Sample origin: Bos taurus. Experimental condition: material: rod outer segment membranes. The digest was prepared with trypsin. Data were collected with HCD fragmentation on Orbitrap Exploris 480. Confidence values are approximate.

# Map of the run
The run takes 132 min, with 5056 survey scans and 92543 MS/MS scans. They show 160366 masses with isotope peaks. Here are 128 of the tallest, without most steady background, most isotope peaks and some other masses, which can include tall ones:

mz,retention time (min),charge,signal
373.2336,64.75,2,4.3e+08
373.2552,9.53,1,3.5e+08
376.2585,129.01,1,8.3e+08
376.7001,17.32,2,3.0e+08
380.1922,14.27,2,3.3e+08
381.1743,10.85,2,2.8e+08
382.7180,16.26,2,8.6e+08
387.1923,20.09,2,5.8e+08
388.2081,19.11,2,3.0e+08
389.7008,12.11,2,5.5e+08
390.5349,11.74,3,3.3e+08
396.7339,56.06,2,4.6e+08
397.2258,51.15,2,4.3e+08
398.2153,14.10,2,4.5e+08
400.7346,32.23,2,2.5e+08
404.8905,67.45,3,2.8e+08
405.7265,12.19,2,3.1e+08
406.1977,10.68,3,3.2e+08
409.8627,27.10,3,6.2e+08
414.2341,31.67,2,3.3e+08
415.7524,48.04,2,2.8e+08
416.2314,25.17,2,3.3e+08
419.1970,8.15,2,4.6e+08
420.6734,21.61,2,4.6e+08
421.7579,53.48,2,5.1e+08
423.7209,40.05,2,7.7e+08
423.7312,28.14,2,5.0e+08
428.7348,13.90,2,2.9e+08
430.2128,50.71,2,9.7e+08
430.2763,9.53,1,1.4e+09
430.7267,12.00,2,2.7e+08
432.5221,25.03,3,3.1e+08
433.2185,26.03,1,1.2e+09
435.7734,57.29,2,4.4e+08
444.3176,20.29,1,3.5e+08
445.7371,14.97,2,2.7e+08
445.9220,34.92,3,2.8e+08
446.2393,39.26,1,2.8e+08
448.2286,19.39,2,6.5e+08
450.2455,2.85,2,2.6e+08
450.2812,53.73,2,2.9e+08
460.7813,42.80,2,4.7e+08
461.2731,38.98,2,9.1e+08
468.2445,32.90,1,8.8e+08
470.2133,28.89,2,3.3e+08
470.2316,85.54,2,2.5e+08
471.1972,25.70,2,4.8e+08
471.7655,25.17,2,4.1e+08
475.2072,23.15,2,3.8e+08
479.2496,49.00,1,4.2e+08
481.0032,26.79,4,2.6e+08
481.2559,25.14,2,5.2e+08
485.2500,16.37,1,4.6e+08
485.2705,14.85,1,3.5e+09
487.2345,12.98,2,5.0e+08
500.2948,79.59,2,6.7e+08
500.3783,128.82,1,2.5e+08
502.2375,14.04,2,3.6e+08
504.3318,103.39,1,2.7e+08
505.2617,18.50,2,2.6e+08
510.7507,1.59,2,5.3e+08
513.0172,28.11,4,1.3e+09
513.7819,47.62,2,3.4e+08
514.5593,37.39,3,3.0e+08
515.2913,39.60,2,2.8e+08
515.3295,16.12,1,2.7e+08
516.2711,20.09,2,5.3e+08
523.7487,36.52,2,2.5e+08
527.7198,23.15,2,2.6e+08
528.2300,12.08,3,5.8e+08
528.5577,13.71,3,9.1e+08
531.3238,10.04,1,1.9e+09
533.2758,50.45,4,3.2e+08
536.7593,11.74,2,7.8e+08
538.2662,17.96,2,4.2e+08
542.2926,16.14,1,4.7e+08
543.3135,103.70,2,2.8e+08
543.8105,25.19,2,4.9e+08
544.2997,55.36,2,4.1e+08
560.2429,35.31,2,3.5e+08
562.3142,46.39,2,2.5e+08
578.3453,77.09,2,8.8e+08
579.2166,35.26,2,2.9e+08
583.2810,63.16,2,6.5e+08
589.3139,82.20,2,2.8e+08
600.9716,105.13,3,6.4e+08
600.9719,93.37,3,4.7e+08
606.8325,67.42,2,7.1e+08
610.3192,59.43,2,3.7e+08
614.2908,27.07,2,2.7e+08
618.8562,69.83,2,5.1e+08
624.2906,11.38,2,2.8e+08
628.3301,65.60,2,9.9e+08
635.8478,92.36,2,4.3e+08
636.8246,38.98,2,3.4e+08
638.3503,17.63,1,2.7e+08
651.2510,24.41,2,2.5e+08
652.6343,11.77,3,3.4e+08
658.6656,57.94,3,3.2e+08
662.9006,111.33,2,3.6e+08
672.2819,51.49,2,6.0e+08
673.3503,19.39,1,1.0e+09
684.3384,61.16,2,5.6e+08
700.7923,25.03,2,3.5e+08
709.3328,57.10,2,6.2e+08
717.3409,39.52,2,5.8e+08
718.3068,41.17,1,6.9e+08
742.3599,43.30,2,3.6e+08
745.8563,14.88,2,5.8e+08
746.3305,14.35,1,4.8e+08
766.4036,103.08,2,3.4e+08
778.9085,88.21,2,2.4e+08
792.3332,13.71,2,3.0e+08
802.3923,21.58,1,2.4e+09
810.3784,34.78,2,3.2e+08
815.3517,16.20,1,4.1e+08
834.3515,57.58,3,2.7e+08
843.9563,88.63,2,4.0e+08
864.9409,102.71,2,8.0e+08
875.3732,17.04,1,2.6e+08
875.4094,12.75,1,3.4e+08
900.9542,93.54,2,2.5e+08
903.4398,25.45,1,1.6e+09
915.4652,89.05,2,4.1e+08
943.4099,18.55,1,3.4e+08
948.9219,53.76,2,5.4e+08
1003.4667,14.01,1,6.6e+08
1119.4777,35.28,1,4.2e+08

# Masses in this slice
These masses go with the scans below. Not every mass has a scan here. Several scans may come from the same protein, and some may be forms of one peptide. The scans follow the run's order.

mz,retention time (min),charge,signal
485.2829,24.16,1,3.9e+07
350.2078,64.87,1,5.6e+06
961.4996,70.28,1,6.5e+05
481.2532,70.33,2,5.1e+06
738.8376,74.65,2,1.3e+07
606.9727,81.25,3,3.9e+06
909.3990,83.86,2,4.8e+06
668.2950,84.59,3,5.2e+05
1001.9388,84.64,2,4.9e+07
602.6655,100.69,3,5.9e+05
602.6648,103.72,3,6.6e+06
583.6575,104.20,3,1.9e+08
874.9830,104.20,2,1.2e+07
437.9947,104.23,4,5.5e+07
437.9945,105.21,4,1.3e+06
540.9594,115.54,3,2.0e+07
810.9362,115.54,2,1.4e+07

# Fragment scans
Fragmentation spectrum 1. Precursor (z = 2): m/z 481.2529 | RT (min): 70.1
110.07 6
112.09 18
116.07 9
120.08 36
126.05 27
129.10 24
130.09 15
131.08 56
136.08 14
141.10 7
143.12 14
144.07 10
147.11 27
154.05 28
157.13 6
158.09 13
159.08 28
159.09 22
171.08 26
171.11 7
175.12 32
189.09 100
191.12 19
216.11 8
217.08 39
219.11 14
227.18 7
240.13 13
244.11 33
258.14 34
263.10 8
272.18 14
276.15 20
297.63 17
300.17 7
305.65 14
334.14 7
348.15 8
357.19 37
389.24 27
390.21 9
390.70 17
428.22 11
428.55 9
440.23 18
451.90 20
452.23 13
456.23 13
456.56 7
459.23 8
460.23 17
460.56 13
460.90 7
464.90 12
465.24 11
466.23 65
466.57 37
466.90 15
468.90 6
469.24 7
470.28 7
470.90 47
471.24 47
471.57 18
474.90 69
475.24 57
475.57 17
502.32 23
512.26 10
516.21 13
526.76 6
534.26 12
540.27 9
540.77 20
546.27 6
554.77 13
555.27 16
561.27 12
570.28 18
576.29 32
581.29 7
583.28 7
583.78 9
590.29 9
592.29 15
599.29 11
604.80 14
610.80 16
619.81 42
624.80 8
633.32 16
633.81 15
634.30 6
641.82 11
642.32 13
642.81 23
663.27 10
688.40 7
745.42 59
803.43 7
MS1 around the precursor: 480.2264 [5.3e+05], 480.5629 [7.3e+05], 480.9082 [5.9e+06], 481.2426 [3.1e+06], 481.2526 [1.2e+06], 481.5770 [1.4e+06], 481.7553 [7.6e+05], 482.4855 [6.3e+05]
What each peak is: y1 +K (147.11), y2 +E (276.15), y3 +L (389.24), y4 +L (502.32), y5 +W (688.40), y6 +G (745.42), b2 +SE (217.08), y1-H2O (129.10), y1-NH3 (130.09), y2-H2O (258.14), a2 (189.09), imm. W (159.09)
Candidate peptides:
* SEGWLLEK [near certain]
Protein: Peripherin-2 (PRPH2, P17810)

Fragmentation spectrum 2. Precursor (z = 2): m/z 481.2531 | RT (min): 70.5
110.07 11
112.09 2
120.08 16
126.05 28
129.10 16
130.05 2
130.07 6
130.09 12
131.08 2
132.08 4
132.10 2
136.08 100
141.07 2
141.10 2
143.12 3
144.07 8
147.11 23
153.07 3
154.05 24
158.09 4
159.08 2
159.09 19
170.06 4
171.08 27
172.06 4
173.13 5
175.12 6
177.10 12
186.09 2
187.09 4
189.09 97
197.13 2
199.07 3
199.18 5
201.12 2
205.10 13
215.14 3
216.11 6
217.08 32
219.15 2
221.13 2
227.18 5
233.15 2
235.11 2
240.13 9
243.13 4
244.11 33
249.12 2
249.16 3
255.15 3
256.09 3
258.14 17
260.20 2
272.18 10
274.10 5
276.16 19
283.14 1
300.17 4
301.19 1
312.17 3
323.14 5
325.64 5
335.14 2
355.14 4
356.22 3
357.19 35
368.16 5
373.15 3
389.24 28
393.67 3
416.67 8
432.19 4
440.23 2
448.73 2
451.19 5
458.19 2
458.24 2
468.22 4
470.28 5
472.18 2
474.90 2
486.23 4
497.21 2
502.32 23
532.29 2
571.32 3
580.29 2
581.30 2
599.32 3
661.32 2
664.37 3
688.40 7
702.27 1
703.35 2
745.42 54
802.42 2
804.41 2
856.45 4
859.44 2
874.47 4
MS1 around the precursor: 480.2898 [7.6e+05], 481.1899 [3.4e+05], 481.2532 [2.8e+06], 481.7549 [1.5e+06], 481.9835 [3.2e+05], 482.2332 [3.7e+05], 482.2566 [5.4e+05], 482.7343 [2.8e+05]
Same precursor as scan 1 and at about the same time. Shared peaks include that scan's b2, y1, y2, y3, y4, y5 and y6.
What each peak is: y1 +K (147.11), y2 +E (276.16), y3 +L (389.24), y4 +L (502.32), y5 +W (688.40), y6 +G (745.42), y7 +E (874.47), b2 +SE (217.08), b3 +G (274.10), y1-H2O (129.10), y1-NH3 (130.09), y2-H2O (258.14), y7-H2O (856.45), b2-H2O (199.07), b3-H2O (256.09), a2 (189.09), internal-EGW-H2O (355.14), internal-LLE (356.22), internal-GWL (357.19), internal-EGW (373.15), internal-GWLL (470.28), internal-EGWL (486.23), imm. W (159.09)
Candidate peptides:
* SEGWLLEK [near certain]
Protein: Peripherin-2 (PRPH2, P17810)

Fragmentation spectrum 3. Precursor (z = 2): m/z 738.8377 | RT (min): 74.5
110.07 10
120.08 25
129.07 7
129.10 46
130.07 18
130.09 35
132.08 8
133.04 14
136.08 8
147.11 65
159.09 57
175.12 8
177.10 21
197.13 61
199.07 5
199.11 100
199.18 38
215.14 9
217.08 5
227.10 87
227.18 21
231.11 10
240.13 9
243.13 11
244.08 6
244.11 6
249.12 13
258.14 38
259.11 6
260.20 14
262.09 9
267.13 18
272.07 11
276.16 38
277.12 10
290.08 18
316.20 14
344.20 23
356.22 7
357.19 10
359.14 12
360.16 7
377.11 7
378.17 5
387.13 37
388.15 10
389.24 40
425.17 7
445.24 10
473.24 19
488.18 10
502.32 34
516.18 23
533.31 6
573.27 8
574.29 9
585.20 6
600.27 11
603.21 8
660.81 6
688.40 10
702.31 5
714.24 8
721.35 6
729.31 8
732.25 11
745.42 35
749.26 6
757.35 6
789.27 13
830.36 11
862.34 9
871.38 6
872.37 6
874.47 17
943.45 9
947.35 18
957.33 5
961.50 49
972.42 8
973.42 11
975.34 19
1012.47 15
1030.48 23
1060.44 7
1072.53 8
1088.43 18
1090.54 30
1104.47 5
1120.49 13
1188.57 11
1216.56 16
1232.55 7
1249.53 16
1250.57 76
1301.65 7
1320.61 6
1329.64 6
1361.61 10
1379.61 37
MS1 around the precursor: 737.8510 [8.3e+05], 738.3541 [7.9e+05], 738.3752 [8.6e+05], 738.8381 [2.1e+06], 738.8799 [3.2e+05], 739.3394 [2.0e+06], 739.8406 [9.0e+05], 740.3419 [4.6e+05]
Compared with scan 2, the neutral mass is about 515.17 Da heavier. Shared peaks include that scan's y1, y2, y3, y4, y5, y6 and y7. Moved by the same mass: scan 2's b2 to 732.25 (b6 here), b3 to 789.27 (b7 here).
What each peak is: y1 +K (147.11), y2 +E (276.16), y3 +L (389.24), y4 +L (502.32), y5 +W (688.40), y6 +G (745.42), y7 +E (874.47), y8 +S (961.50), y9 +E (1090.54), y10 +C[Carbamidomethyl] (1250.57), y11 +E (1379.61), b2 +PE (227.10), b3 +C[Carbamidomethyl] (387.13), b4 +E (516.18), b5 +S (603.21), b6 +E (732.25), b7 +G (789.27), b8 +W (975.34), b9 +L (1088.43), y1-H2O (129.10), y1-NH3 (130.09), y2-H2O (258.14), y9-H2O (1072.53), y11-H2O (1361.61), b5-H2O (585.20), b6-H2O (714.24), a2 (199.11), a3 (359.14), a4 (488.18), a8 (947.35), a9 (1060.44), internal-ES-H2O (199.07), internal-LL-CO (199.18), internal-LE-CO (215.14), internal-ES (217.08), internal-LL (227.18), internal-LE (243.13), internal-GW (244.11), internal-EC[Carbamidomethyl]-CO (262.09), internal-EC[Carbamidomethyl]-H2O (272.07), internal-EC[Carbamidomethyl] (290.08), internal-LLE (356.22), internal-GWL (357.19), internal-C[Carbamidomethyl]ES (377.11), imm. C(cam) (133.04), imm. W (159.09)
Candidate peptides:
* PEC[Carbamidomethyl]ESEGWLLEK [near certain]
Protein: Peripherin-2 (PRPH2, P17810)

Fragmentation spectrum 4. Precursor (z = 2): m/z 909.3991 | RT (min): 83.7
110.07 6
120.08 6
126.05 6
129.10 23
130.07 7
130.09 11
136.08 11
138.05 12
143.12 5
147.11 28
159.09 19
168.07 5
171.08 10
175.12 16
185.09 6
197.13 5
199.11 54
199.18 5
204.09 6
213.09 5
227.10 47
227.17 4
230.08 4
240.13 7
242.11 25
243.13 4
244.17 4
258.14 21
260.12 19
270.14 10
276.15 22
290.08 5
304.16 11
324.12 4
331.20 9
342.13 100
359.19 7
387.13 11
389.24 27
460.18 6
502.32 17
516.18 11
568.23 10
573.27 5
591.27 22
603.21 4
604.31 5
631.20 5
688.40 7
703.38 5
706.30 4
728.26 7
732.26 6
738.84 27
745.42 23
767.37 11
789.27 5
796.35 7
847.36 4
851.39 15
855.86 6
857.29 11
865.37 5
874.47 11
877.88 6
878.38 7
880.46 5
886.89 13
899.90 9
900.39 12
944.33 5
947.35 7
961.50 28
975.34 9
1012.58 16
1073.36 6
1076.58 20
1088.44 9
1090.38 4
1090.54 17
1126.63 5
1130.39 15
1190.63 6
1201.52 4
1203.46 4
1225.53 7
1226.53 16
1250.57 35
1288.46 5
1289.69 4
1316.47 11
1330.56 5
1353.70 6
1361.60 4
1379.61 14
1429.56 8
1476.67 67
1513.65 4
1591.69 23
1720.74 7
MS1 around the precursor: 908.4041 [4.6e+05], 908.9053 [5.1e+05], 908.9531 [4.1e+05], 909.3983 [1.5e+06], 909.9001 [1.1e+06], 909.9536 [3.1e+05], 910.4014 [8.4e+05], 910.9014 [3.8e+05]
Compared with scan 3, the neutral mass is about 341.12 Da heavier. The peaks in common include scan 3's y4, y5, y6, y7, y8, y9, y10 and y11. Moved by the same mass: scan 3's b3 to 728.26 (b6 here), b4 to 857.29 (b7 here), b5 to 944.33 (b8 here), b6 to 1073.36 (b9 here), b7 to 1130.39 (b10 here).
What each peak is: y1 +K (147.11), y2 +E (276.15), y3 +L (389.24), y4 +L (502.32), y5 +W (688.40), y6 +G (745.42), y7 +E (874.47), y8 +S (961.50), y9 +E (1090.54), y10 +C[Carbamidomethyl] (1250.57), y11 +E (1379.61), y12 +P (1476.67), y12^2+ (738.84), y13 +D (1591.69), y13^2+ (796.35), y14 +E (1720.74), b2 +PE (227.10), b3 +D (342.13), b5 +PE (568.23), b6 +C[Carbamidomethyl] (728.26), b7 +E (857.29), b8 +S (944.33), b9 +E (1073.36), b10 +G (1130.39), b11 +W (1316.47), b12 +L (1429.56), y1-H2O (129.10), y1-NH3 (130.09), y2-H2O (258.14), y11-H2O (1361.60), b3-H2O (324.12), a2 (199.11), precursor-H2O^2+ (900.39), internal-DP-CO (185.09), internal-LL-CO (199.18), internal-DP (213.09), internal-LL (227.17), internal-LE (243.13), internal-EC[Carbamidomethyl] (290.08), internal-PEC[Carbamidomethyl] (387.13), internal-SEGW (460.18), internal-PEC[Carbamidomethyl]E (516.18), internal-PEC[Carbamidomethyl]ES (603.21), internal-PEC[Carbamidomethyl]ESE (732.26), imm. W (159.09)
Candidate peptides:
* PEDPEC[Carbamidomethyl]ESEGWLLEK [near certain]
Protein: Peripherin-2 (PRPH2, P17810)

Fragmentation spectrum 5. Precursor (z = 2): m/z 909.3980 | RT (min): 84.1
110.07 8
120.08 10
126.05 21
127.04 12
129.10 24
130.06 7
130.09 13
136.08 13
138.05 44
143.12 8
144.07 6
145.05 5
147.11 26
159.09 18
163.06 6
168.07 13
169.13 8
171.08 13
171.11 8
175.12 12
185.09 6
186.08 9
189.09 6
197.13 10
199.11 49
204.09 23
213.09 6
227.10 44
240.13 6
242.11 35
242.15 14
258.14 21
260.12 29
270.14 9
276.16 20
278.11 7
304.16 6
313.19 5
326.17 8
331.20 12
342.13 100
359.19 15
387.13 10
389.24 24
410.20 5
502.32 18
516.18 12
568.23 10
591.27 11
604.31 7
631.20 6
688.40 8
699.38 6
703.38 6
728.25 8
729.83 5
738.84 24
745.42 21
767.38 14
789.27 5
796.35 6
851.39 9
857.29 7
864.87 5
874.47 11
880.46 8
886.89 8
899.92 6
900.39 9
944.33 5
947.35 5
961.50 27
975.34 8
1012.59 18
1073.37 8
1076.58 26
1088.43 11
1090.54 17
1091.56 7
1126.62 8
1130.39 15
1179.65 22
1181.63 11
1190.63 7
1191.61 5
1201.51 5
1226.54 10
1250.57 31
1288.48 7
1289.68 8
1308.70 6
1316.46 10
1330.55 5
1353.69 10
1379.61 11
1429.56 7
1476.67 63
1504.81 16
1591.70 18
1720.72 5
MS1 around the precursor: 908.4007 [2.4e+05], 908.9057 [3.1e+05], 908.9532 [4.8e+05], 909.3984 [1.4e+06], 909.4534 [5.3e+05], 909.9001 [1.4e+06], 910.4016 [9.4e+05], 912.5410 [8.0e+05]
The same precursor as scan 4 and at about the same time. The peaks in common include that scan's y9, y10, y11, y12, y12^2+, y13, y13^2+ and y14.
What each peak is: y1 +K (147.11), y2 +E (276.16), y3 +L (389.24), y4 +L (502.32), y5 +W (688.40), y6 +G (745.42), y7 +E (874.47), y8 +S (961.50), y9 +E (1090.54), y10 +C[Carbamidomethyl] (1250.57), y11 +E (1379.61), y12 +P (1476.67), y12^2+ (738.84), y13 +D (1591.70), y13^2+ (796.35), y14 +E (1720.72), b2 +PE (227.10), b3 +D (342.13), b5 +PE (568.23), b6 +C[Carbamidomethyl] (728.25), b7 +E (857.29), b8 +S (944.33), b9 +E (1073.37), b10 +G (1130.39), b11 +W (1316.46), b12 +L (1429.56), y1-H2O (129.10), y1-NH3 (130.09), y2-H2O (258.14), y12-H2O^2+ (729.83), a2 (199.11), a11 (1288.48), precursor-H2O^2+ (900.39), internal-DP-CO (185.09), internal-DP (213.09), internal-PEC[Carbamidomethyl] (387.13), internal-PEC[Carbamidomethyl]E (516.18), imm. W (159.09)
Candidate peptides:
* PEDPEC[Carbamidomethyl]ESEGWLLEK [near certain]
Protein: Peripherin-2 (PRPH2, P17810)

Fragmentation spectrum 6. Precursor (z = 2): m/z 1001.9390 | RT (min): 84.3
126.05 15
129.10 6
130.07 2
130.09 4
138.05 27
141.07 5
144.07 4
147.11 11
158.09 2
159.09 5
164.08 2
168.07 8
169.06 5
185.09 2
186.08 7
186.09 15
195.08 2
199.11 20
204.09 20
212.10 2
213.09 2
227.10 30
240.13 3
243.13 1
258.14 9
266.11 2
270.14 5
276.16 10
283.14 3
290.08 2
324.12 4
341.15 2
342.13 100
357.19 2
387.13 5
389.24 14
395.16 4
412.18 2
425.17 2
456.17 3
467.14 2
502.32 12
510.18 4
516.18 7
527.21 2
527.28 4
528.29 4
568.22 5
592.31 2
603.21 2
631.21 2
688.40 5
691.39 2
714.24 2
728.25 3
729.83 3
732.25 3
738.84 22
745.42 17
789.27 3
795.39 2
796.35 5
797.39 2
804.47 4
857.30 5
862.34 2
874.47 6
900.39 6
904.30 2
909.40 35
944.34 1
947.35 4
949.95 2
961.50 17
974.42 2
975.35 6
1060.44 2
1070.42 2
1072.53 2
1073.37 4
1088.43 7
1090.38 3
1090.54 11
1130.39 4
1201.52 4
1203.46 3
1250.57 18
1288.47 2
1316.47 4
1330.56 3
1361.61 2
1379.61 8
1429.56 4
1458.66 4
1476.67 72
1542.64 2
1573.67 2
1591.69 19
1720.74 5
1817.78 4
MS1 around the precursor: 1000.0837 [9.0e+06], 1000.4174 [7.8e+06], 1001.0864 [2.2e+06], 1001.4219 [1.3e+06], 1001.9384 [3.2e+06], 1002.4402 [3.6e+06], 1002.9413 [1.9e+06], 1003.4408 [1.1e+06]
Compared with scan 4, the neutral mass is about 185.08 Da heavier. The peaks in common include scan 4's y9, y10, y11, y12, y12^2+, y13, y13^2+ and y14. Shifted by that mass: that scan's b2 to 412.18 (b4 here), b3 to 527.21 (b5 here).
What each peak is: y1 +K (147.11), y2 +E (276.16), y3 +L (389.24), y4 +L (502.32), y5 +W (688.40), y6 +G (745.42), y7 +E (874.47), y8 +S (961.50), y9 +E (1090.54), y10 +C[Carbamidomethyl] (1250.57), y11 +E (1379.61), y12 +P (1476.67), y12^2+ (738.84), y13 +D (1591.69), y13^2+ (796.35), y14 +E (1720.74), y15 +P (1817.78), y15^2+ (909.40), b2 +AN (186.09), b3 +P (283.14), b4 +E (412.18), b5 +D (527.21), y1-H2O (129.10), y1-NH3 (130.09), y2-H2O (258.14), y9-H2O (1072.53), y11-H2O (1361.61), y12-H2O (1458.66), y12-H2O^2+ (729.83), y13-H2O (1573.67), y15-H2O^2+ (900.39), b2-NH3 (169.06), b3-NH3 (266.11), b4-NH3 (395.16), b5-NH3 (510.18), a2 (158.09), internal-DP-CO (185.09), internal-PE-CO (199.11), internal-NP (212.10), internal-DP (213.09), internal-PE (227.10), internal-LE (243.13), internal-EC[Carbamidomethyl] (290.08), internal-PED-H2O (324.12), internal-NPE (341.15), internal-PED (342.13), internal-GWL (357.19), internal-PEC[Carbamidomethyl] (387.13), internal-NPED (456.17), internal-PEC[Carbamidomethyl]E (516.18), internal-PEDPE (568.22), internal-PEC[Carbamidomethyl]ES (603.21), internal-PEDPEC[Carbamidomethyl] (728.25), internal-PEC[Carbamidomethyl]ESE (732.25), imm. W (159.09)
Candidate peptides:
* ANPEDPEC[Carbamidomethyl]ESEGWLLEK [near certain]
Protein: Peripherin-2 (PRPH2, P17810)

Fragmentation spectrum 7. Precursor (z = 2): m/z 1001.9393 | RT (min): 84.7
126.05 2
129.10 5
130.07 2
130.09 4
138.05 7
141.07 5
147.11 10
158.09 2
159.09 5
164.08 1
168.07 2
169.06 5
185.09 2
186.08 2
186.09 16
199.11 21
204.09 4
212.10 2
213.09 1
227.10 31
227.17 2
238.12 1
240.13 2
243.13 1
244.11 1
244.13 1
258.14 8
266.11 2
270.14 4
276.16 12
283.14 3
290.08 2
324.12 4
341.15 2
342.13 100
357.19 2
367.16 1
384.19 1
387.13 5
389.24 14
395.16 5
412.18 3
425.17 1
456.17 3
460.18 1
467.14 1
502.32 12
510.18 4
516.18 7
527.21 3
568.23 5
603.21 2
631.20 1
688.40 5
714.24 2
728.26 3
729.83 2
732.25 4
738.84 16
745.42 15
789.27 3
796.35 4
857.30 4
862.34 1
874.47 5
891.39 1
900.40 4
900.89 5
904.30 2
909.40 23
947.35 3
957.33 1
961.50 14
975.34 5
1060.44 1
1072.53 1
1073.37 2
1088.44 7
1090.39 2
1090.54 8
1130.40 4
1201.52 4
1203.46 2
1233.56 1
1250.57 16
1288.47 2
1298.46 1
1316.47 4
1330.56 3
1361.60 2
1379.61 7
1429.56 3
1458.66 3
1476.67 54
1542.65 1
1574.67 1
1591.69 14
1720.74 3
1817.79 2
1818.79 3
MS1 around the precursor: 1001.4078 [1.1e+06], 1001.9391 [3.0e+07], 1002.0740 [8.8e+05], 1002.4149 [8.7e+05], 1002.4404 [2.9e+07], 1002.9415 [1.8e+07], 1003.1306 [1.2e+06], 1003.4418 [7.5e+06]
The same precursor as scan 6 and at about the same time. Recurring here: scan 6's y11, y12, y12^2+, y13, y13^2+, y14, y15 and y15^2+.
What each peak is: y1 +K (147.11), y2 +E (276.16), y3 +L (389.24), y4 +L (502.32), y5 +W (688.40), y6 +G (745.42), y7 +E (874.47), y8 +S (961.50), y9 +E (1090.54), y10 +C[Carbamidomethyl] (1250.57), y11 +E (1379.61), y12 +P (1476.67), y12^2+ (738.84), y13 +D (1591.69), y13^2+ (796.35), y14 +E (1720.74), y15 +P (1817.79), y15^2+ (909.40), b2 +AN (186.09), b3 +P (283.14), b4 +E (412.18), b5 +D (527.21), y1-H2O (129.10), y1-NH3 (130.09), y2-H2O (258.14), y9-H2O (1072.53), y10-NH3 (1233.56), y11-H2O (1361.60), y12-H2O (1458.66), y12-H2O^2+ (729.83), y13-NH3 (1574.67), y15-H2O^2+ (900.40), b2-NH3 (169.06), b3-NH3 (266.11), b4-NH3 (395.16), b5-NH3 (510.18), b12-NH3 (1298.46), a2 (158.09), a4 (384.19), internal-DP-CO (185.09), internal-PE-CO (199.11), internal-NP (212.10), internal-DP (213.09), internal-PE (227.10), internal-LL (227.17), internal-LE (243.13), internal-GW (244.11), internal-EC[Carbamidomethyl] (290.08), internal-PED-H2O (324.12), internal-NPE (341.15), internal-PED (342.13), internal-GWL (357.19), internal-PEC[Carbamidomethyl] (387.13), internal-NPED (456.17), internal-SEGW (460.18), internal-PEC[Carbamidomethyl]E (516.18), internal-PEDPE (568.23), internal-PEC[Carbamidomethyl]ES (603.21), internal-PEDPEC[Carbamidomethyl] (728.26), internal-PEC[Carbamidomethyl]ESE (732.25), imm. W (159.09), y15-H2O^2+ M+1 (900.89), y15 M+1 (1818.79)
Candidate peptides:
* ANPEDPEC[Carbamidomethyl]ESEGWLLEK [near certain]
Protein: Peripherin-2 (PRPH2, P17810)

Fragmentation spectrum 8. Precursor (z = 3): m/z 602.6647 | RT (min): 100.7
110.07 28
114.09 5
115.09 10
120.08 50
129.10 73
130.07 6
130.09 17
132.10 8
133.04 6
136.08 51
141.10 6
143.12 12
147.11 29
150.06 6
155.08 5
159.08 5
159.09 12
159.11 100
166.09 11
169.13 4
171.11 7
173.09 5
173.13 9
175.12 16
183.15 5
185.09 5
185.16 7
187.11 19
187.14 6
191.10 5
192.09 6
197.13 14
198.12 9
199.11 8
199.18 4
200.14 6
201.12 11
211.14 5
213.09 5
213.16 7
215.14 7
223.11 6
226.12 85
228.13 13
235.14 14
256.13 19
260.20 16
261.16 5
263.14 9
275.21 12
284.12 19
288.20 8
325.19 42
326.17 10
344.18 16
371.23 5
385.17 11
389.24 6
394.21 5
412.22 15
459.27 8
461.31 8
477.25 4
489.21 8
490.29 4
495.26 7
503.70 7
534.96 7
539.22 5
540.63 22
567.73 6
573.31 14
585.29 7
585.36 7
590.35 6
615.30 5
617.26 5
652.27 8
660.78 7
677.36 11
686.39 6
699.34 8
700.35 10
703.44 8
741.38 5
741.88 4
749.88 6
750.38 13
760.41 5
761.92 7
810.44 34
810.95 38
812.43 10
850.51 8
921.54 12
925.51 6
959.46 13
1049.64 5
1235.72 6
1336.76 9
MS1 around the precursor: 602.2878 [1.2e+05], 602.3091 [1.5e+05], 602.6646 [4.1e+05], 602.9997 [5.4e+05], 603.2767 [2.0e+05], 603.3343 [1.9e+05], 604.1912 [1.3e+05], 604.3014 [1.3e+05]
What each peak is: y1 +K (147.11), y2 +K (275.21), y4 +SV (461.31), y5 +E (590.35), y6 +L (703.44), y7 +F (850.51), y8 +A (921.54), y9 +K (1049.64), y10 +W (1235.72), y11 +T (1336.76), y12^2+ +E[Carbamidomethyl] (761.92), y13^2+ +P (810.44), y13^3+ (540.63), b2 +SV (187.11), y1-H2O (129.10), y1-NH3 (130.09), a2 (159.11), internal-PE[Carbamidomethyl]T (385.17), internal-PE[Carbamidomethyl]TWK (699.34), imm. F (120.08), imm. W (159.09), y13^2+ M+1 (810.95)
Candidate peptides:
* SVPE[Carbamidomethyl]TWKAFLESVKK [very likely]
Protein: Peripherin-2 (PRPH2, P17810)

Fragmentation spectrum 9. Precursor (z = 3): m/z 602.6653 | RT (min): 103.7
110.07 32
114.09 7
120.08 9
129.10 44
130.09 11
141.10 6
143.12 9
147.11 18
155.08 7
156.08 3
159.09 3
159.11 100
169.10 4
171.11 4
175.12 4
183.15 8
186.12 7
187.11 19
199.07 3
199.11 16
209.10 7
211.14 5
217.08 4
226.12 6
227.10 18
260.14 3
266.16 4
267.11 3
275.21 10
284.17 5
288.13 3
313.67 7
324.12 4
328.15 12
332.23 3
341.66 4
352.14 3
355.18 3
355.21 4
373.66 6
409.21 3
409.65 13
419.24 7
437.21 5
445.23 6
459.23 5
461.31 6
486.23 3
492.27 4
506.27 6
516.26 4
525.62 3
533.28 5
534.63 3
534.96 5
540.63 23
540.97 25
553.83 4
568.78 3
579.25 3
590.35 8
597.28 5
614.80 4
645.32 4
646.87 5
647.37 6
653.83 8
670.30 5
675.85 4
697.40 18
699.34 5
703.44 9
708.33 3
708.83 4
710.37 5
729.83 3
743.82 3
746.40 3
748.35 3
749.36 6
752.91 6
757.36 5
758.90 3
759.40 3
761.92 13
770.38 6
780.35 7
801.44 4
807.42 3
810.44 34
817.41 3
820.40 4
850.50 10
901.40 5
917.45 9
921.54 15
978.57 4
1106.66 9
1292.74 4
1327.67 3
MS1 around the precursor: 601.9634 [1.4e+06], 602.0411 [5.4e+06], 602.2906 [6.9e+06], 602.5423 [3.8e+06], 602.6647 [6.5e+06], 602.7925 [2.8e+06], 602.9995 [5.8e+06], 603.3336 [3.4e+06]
What each peak is: none
Candidate peptides: unassigned

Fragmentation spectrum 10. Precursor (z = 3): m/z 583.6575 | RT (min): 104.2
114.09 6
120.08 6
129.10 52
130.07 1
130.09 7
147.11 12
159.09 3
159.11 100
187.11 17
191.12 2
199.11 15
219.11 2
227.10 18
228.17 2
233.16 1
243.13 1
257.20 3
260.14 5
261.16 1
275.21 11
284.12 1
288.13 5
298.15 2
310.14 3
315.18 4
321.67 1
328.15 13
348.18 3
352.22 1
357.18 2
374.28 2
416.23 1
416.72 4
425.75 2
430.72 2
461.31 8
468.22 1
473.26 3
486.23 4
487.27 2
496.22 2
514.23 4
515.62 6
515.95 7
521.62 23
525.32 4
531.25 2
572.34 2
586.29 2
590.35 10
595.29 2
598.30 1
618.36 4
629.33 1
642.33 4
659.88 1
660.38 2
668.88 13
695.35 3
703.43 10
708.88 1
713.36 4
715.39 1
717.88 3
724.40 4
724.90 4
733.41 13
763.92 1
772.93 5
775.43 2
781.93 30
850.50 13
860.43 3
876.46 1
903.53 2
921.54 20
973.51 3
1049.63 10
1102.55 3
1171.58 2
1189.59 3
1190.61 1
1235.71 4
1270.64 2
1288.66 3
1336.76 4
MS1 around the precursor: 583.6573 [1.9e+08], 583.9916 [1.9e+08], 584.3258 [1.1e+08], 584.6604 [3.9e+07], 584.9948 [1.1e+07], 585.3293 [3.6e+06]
Relative to scan 8, the neutral mass is about 57.02 Da lighter. Recurring here: that scan's y4, y5, y6, y7, y8, y9, y10 and y11. Moved by the same mass, divided by the ion's charge: that scan's y12^2+ to 733.41, y13^2+ to 781.93, y13^3+ to 521.62.
What each peak is: y1 +K (147.11), y2 +K (275.21), y3 +V (374.28), y4 +S (461.31), y5 +E (590.35), y6 +L (703.43), y6^2+ (352.22), y7 +F (850.50), y7^2+ (425.75), y8 +A (921.54), y9 +K (1049.63), y9^2+ (525.32), y10 +W (1235.71), y10^2+ (618.36), y11 +T (1336.76), y11^2+ (668.88), y12^2+ +E (733.41), y13^2+ +P (781.93), y13^3+ (521.62), b2 +SV (187.11), b11 (1288.66), y1-H2O (129.10), y1-NH3 (130.09), y2-H2O (257.20), y5-H2O (572.34), y8-H2O (903.53), y11-H2O^2+ (659.88), y11-NH3^2+ (660.38), y12-H2O^2+ (724.40), y13-H2O^2+ (772.93), b11-H2O (1270.64), a2 (159.11), internal-AF-CO (191.12), internal-PE-CO (199.11), internal-AF (219.11), internal-PE (227.10), internal-VK (228.17), internal-FL-CO (233.16), internal-LE (243.13), internal-TW-CO (260.14), internal-FL (261.16), internal-TW (288.13), internal-PET-H2O (310.14), internal-WK (315.18), internal-PET (328.15), internal-TWK (416.23), internal-PETW (514.23), internal-PETWK (642.33), internal-PETWKA (713.36), imm. F (120.08), imm. W (159.09), y12-H2O^2+ M+1 (724.90)
Candidate peptides:
* SVPETWKAFLESVKK [near certain]
Protein: Peripherin-2 (PRPH2, P17810)

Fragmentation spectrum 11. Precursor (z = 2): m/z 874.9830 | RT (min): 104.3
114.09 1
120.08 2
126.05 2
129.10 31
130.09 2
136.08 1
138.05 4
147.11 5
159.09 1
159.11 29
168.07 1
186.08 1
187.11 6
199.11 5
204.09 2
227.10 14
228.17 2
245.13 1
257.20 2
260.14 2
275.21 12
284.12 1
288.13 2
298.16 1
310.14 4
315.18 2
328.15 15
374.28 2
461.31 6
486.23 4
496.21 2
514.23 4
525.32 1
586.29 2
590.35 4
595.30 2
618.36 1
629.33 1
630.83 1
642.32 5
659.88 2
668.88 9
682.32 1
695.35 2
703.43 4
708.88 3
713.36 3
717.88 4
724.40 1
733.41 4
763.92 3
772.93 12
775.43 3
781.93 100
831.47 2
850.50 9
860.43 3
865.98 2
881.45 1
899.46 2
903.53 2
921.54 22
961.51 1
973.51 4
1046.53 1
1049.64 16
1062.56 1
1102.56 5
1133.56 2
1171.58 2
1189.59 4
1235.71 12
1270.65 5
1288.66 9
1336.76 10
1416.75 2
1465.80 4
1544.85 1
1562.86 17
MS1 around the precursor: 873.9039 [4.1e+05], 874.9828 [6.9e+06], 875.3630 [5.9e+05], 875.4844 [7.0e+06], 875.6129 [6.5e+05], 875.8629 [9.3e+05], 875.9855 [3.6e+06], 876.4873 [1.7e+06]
The same neutral mass as scan 10, in a different charge state and at about the same time. Recurring here: that scan's y9, y9^2+, y10, y10^2+, y11, y11^2+, y12^2+ and y13^2+.
What each peak is: y1 +K (147.11), y2 +K (275.21), y3 +V (374.28), y4 +S (461.31), y5 +E (590.35), y6 +L (703.43), y7 +F (850.50), y8 +A (921.54), y9 +K (1049.64), y9^2+ (525.32), y10 +W (1235.71), y10^2+ (618.36), y11 +T (1336.76), y11^2+ (668.88), y12 +E (1465.80), y12^2+ (733.41), y13 +P (1562.86), y13^2+ (781.93), y14^2+ +V (831.47), b2 +SV (187.11), b8 (899.46), b9 +F (1046.53), b11 +LE (1288.66), y1-H2O (129.10), y1-NH3 (130.09), y2-H2O (257.20), y8-H2O (903.53), y11-H2O^2+ (659.88), y12-H2O^2+ (724.40), y13-H2O (1544.85), y13-H2O^2+ (772.93), b6-H2O (682.32), b8-H2O (881.45), b11-H2O (1270.65), a2 (159.11), precursor-H2O^2+ (865.98), internal-PE-CO (199.11), internal-PE (227.10), internal-VK (228.17), internal-TW-CO (260.14), internal-TW (288.13), internal-PET-H2O (310.14), internal-WK (315.18), internal-PET (328.15), internal-PETW (514.23), internal-PETWK (642.32), internal-PETWKA (713.36), imm. F (120.08), imm. W (159.09)
Candidate peptides:
* SVPETWKAFLESVKK [near certain]
Protein: Peripherin-2 (PRPH2, P17810)

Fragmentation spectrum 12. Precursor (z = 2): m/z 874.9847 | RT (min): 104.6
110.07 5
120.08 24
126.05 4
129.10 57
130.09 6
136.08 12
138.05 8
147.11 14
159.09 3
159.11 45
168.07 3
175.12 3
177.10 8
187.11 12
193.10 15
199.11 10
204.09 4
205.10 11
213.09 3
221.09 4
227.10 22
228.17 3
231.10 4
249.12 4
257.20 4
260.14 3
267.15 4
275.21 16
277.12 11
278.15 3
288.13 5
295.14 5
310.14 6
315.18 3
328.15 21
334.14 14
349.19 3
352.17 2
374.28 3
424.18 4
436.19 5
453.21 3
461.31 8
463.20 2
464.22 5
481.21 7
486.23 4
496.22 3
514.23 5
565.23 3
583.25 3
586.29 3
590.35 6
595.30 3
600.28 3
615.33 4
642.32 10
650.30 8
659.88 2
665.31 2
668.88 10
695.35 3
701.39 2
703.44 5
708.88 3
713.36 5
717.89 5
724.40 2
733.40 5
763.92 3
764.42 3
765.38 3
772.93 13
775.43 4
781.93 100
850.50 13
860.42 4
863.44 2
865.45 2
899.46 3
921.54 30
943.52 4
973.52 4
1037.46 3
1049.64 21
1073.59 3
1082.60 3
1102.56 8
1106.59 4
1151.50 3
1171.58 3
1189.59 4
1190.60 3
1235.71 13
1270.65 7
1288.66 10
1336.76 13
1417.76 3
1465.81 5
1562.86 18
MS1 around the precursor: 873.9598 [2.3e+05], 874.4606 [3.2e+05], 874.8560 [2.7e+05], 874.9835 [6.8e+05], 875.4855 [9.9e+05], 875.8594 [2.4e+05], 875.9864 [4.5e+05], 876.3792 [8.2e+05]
The same precursor as scan 11 and at about the same time. Recurring here: scan 11's y9, y10, y11, y11^2+, y12, y12^2+, y13 and y13^2+.
What each peak is: y1 +K (147.11), y2 +K (275.21), y3 +V (374.28), y4 +S (461.31), y5 +E (590.35), y6 +L (703.44), y7 +F (850.50), y8 +A (921.54), y9 +K (1049.64), y10 +W (1235.71), y11 +T (1336.76), y11^2+ (668.88), y12 +E (1465.81), y12^2+ (733.40), y13 +P (1562.86), y13^2+ (781.93), b2 +SV (187.11), b8 (899.46), b11 +FLE (1288.66), y1-H2O (129.10), y1-NH3 (130.09), y2-H2O (257.20), y11-H2O^2+ (659.88), y12-H2O^2+ (724.40), y13-H2O^2+ (772.93), b11-H2O (1270.65), a2 (159.11), internal-PE-CO (199.11), internal-ET-H2O (213.09), internal-PE (227.10), internal-VK (228.17), internal-ET (231.10), internal-TW-CO (260.14), internal-TW (288.13), internal-PET-H2O (310.14), internal-WK (315.18), internal-PET (328.15), internal-PETW (514.23), internal-PETWK (642.32), internal-PETWKA (713.36), imm. F (120.08), imm. W (159.09)
Candidate peptides:
* SVPETWKAFLESVKK [near certain]
Protein: Peripherin-2 (PRPH2, P17810)

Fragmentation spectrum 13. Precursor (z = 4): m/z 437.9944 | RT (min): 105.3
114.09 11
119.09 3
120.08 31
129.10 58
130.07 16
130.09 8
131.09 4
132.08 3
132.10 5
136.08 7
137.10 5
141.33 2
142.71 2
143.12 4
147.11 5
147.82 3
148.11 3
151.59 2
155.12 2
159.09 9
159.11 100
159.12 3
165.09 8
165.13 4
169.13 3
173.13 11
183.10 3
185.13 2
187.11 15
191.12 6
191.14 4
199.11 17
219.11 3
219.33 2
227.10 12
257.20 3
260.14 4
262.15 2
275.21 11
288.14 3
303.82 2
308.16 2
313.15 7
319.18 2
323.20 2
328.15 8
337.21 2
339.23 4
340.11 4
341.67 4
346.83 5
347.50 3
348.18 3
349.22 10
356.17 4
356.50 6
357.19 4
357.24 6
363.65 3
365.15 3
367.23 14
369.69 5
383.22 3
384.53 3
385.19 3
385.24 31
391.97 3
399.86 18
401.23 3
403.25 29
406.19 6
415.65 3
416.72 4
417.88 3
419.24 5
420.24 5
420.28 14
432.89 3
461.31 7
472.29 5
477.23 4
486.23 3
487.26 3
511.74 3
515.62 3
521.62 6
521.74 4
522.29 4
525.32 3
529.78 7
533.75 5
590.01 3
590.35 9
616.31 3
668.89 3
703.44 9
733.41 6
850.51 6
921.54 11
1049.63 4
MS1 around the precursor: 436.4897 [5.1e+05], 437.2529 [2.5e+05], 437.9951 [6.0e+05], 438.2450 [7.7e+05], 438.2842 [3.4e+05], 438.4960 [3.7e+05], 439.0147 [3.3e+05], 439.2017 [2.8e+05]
The same neutral mass as scan 10, at another charge. Recurring here: scan 10's y6, y7, y8, y9, y9^2+, y11^2+, y12^2+ and y13^3+.
What each peak is: y1 +K (147.11), y2 +K (275.21), y4 +SV (461.31), y5 +E (590.35), y6 +L (703.44), y7 +F (850.51), y8 +A (921.54), y9 +K (1049.63), y9^2+ (525.32), y11^2+ +TW (668.89), y12^2+ +E (733.41), y13^3+ +P (521.62), b2 +SV (187.11), y1-H2O (129.10), y1-NH3 (130.09), y2-H2O (257.20), a2 (159.11), internal-PET (328.15), internal-FLES (477.23), imm. F (120.08), imm. W (159.09)
Candidate peptides:
* SVPETWKAFLESVKK [near certain]
Protein: Peripherin-2 (PRPH2, P17810)

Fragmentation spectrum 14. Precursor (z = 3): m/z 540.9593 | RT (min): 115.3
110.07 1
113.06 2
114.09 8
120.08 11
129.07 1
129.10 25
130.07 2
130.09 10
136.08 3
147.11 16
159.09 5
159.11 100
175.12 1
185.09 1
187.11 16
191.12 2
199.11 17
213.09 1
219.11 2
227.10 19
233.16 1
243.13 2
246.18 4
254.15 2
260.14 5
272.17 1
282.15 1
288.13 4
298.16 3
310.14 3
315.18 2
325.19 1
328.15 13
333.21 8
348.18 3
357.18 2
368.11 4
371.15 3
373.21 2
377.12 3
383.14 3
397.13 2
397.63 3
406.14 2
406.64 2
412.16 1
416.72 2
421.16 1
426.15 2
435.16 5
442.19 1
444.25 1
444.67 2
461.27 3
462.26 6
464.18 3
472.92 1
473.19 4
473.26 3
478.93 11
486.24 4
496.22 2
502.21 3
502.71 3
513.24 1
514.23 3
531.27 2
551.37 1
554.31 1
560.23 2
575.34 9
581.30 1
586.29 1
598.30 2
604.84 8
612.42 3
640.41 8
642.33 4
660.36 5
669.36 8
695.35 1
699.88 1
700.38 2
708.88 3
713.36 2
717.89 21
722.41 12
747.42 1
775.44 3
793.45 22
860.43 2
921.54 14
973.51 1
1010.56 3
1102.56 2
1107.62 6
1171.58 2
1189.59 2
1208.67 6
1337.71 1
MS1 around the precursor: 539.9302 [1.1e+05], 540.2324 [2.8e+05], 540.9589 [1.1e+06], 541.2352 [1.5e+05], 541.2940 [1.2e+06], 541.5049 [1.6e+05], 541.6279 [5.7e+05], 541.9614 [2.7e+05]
Compared with scan 13, this peptide measures about 128.09 Da lighter. The peaks in common include scan 13's b2 and y1. Shifted by that mass: that scan's y4 to 333.21 (y3 here), y5 to 462.26 (y4 here), y6 to 575.34 (y5 here), y7 to 722.41 (y6 here), y8 to 793.45 (y7 here).
What each peak is: y1 +K (147.11), y2 +V (246.18), y3 +S (333.21), y4 +E (462.26), y5 +L (575.34), y6 +F (722.41), y7 +A (793.45), y8 +K (921.54), y8^2+ (461.27), y9 +W (1107.62), y9^2+ (554.31), y10 +T (1208.67), y10^2+ (604.84), y11 +E (1337.71), y11^2+ (669.36), y12^2+ +P (717.89), y12^3+ (478.93), b2 +SV (187.11), y1-H2O (129.10), y1-NH3 (130.09), y4-H2O (444.25), y7-H2O (775.44), y11-H2O^2+ (660.36), y12-H2O^2+ (708.88), a2 (159.11), internal-AF-CO (191.12), internal-PE-CO (199.11), internal-AF (219.11), internal-PE (227.10), internal-LE (243.13), internal-TW-CO (260.14), internal-TW (288.13), internal-PET-H2O (310.14), internal-WK (315.18), internal-PET (328.15), internal-PETW (514.23), internal-PETWK (642.33), internal-PETWKA (713.36), imm. F (120.08), imm. W (159.09)
Candidate peptides:
* SVPETWKAFLESVK [near certain]
Protein: Peripherin-2 (PRPH2, P17810)

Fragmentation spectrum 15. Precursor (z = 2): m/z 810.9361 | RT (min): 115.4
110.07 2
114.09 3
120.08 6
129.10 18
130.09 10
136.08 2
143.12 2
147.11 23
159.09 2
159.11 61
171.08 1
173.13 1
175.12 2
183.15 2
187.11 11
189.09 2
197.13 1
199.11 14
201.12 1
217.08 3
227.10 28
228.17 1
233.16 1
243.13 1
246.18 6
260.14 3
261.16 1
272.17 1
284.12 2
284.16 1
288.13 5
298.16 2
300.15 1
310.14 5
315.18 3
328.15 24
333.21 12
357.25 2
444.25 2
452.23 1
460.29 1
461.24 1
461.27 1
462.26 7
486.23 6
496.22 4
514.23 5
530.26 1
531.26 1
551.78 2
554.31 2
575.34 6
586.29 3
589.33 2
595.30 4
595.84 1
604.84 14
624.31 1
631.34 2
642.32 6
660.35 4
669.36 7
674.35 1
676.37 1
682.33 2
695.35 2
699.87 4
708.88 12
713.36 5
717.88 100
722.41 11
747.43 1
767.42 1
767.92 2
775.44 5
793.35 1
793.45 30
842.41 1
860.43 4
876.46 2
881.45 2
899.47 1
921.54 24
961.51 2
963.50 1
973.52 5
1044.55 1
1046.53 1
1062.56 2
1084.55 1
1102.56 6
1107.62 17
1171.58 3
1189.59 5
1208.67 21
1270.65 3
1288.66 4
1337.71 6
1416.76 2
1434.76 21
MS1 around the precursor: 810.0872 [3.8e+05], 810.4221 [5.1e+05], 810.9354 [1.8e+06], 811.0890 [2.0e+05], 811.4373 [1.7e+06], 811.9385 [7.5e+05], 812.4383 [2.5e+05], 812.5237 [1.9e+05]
Same neutral mass as scan 14, at another charge and at about the same time. Shared peaks include that scan's y8^2+, y9, y9^2+, y10, y10^2+, y11, y11^2+ and y12^2+.
What each peak is: y1 +K (147.11), y2 +V (246.18), y3 +S (333.21), y4 +E (462.26), y5 +L (575.34), y6 +F (722.41), y7 +A (793.45), y8 +K (921.54), y8^2+ (461.27), y9 +W (1107.62), y9^2+ (554.31), y10 +T (1208.67), y10^2+ (604.84), y11 +E (1337.71), y11^2+ (669.36), y12 +P (1434.76), y12^2+ (717.88), y13^2+ +V (767.42), b2 +SV (187.11), b3 +P (284.16), b8 (899.47), b9 +F (1046.53), b11 +LE (1288.66), y1-H2O (129.10), y1-NH3 (130.09), y2-H2O (228.17), y4-H2O (444.25), y7-H2O (775.44), y10-H2O^2+ (595.84), y11-H2O^2+ (660.35), y12-H2O (1416.76), y12-H2O^2+ (708.88), b8-H2O (881.45), b11-H2O (1270.65), a2 (159.11), internal-ES-CO (189.09), internal-VP (197.13), internal-PE-CO (199.11), internal-ES (217.08), internal-PE (227.10), internal-FL-CO (233.16), internal-LE (243.13), internal-TW-CO (260.14), internal-FL (261.16), internal-TW (288.13), internal-PET-H2O (310.14), internal-WK (315.18), internal-PET (328.15), internal-KAFL (460.29), internal-AFLE (461.24), internal-PETW (514.23), internal-PETWK (642.32), internal-PETWKA (713.36), imm. F (120.08), imm. W (159.09), y13^2+ M+1 (767.92)
Candidate peptides:
* SVPETWKAFLESVK [near certain]
Protein: Peripherin-2 (PRPH2, P17810)

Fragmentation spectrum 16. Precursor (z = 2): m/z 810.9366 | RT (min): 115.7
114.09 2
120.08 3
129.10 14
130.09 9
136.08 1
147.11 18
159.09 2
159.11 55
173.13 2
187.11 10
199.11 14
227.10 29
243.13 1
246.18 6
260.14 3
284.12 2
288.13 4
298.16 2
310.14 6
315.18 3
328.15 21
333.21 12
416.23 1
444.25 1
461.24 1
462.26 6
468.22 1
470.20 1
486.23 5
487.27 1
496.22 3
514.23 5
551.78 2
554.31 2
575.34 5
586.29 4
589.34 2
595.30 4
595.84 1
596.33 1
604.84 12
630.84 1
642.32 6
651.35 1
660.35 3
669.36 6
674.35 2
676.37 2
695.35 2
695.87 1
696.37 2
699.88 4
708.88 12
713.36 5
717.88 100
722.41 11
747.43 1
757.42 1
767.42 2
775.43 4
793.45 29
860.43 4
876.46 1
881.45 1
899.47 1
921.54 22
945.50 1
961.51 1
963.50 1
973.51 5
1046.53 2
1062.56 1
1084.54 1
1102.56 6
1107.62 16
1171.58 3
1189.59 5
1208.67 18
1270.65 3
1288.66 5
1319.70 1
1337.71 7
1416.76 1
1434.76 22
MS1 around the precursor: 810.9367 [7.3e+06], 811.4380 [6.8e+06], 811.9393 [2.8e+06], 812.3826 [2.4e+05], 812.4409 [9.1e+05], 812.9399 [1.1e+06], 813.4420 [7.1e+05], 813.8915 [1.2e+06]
Same precursor as scan 15 and at about the same time. Shared peaks include that scan's y9^2+, y10, y10^2+, y11, y11^2+, y12, y12^2+ and y13^2+.
What each peak is: y1 +K (147.11), y2 +V (246.18), y3 +S (333.21), y4 +E (462.26), y5 +L (575.34), y6 +F (722.41), y7 +A (793.45), y8 +K (921.54), y9 +W (1107.62), y9^2+ (554.31), y10 +T (1208.67), y10^2+ (604.84), y11 +E (1337.71), y11^2+ (669.36), y12 +P (1434.76), y12^2+ (717.88), y13^2+ +V (767.42), b2 +SV (187.11), b8 (899.47), b9 +F (1046.53), b11 +LE (1288.66), y1-H2O (129.10), y1-NH3 (130.09), y4-H2O (444.25), y7-H2O (775.43), y10-H2O^2+ (595.84), y10-NH3^2+ (596.33), y11-H2O (1319.70), y11-H2O^2+ (660.35), y12-H2O (1416.76), y12-H2O^2+ (708.88), b8-H2O (881.45), b11-H2O (1270.65), a2 (159.11), internal-PE-CO (199.11), internal-PE (227.10), internal-LE (243.13), internal-TW-CO (260.14), internal-TW (288.13), internal-PET-H2O (310.14), internal-WK (315.18), internal-PET (328.15), internal-TWK (416.23), internal-AFLE (461.24), internal-TWKA (487.27), internal-PETW (514.23), internal-PETWK (642.32), internal-PETWKA (713.36), imm. F (120.08), imm. W (159.09)
Candidate peptides:
* SVPETWKAFLESVK [near certain]
Protein: Peripherin-2 (PRPH2, P17810)

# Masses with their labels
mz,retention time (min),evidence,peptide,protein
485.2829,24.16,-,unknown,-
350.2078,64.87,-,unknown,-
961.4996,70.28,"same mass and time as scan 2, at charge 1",SEGWLLEK,PRPH2
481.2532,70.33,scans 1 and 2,SEGWLLEK,PRPH2
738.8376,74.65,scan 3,PEC[Carbamidomethyl]ESEGWLLEK,PRPH2
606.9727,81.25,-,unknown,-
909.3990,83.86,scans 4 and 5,PEDPEC[Carbamidomethyl]ESEGWLLEK,PRPH2
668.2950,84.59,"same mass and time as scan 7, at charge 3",ANPEDPEC[Carbamidomethyl]ESEGWLLEK,PRPH2
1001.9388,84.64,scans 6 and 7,ANPEDPEC[Carbamidomethyl]ESEGWLLEK,PRPH2
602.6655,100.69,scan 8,SVPE[Carbamidomethyl]TWKAFLESVKK,PRPH2
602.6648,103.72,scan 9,unknown,-
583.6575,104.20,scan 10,SVPETWKAFLESVKK,PRPH2
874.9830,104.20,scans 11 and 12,SVPETWKAFLESVKK,PRPH2
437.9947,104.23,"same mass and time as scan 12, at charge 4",SVPETWKAFLESVKK,PRPH2
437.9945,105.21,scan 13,SVPETWKAFLESVKK,PRPH2
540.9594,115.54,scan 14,SVPETWKAFLESVK,PRPH2
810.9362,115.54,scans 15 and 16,SVPETWKAFLESVK,PRPH2

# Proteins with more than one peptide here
- Scans 1, 2, 3, 4, 5, 6, 7, 8, 10, 11, 12, 13, 14, 15 and 16: 6 peptides of Peripherin-2 (PRPH2, P17810). These scans cover residues 294-325 of its 346 residues.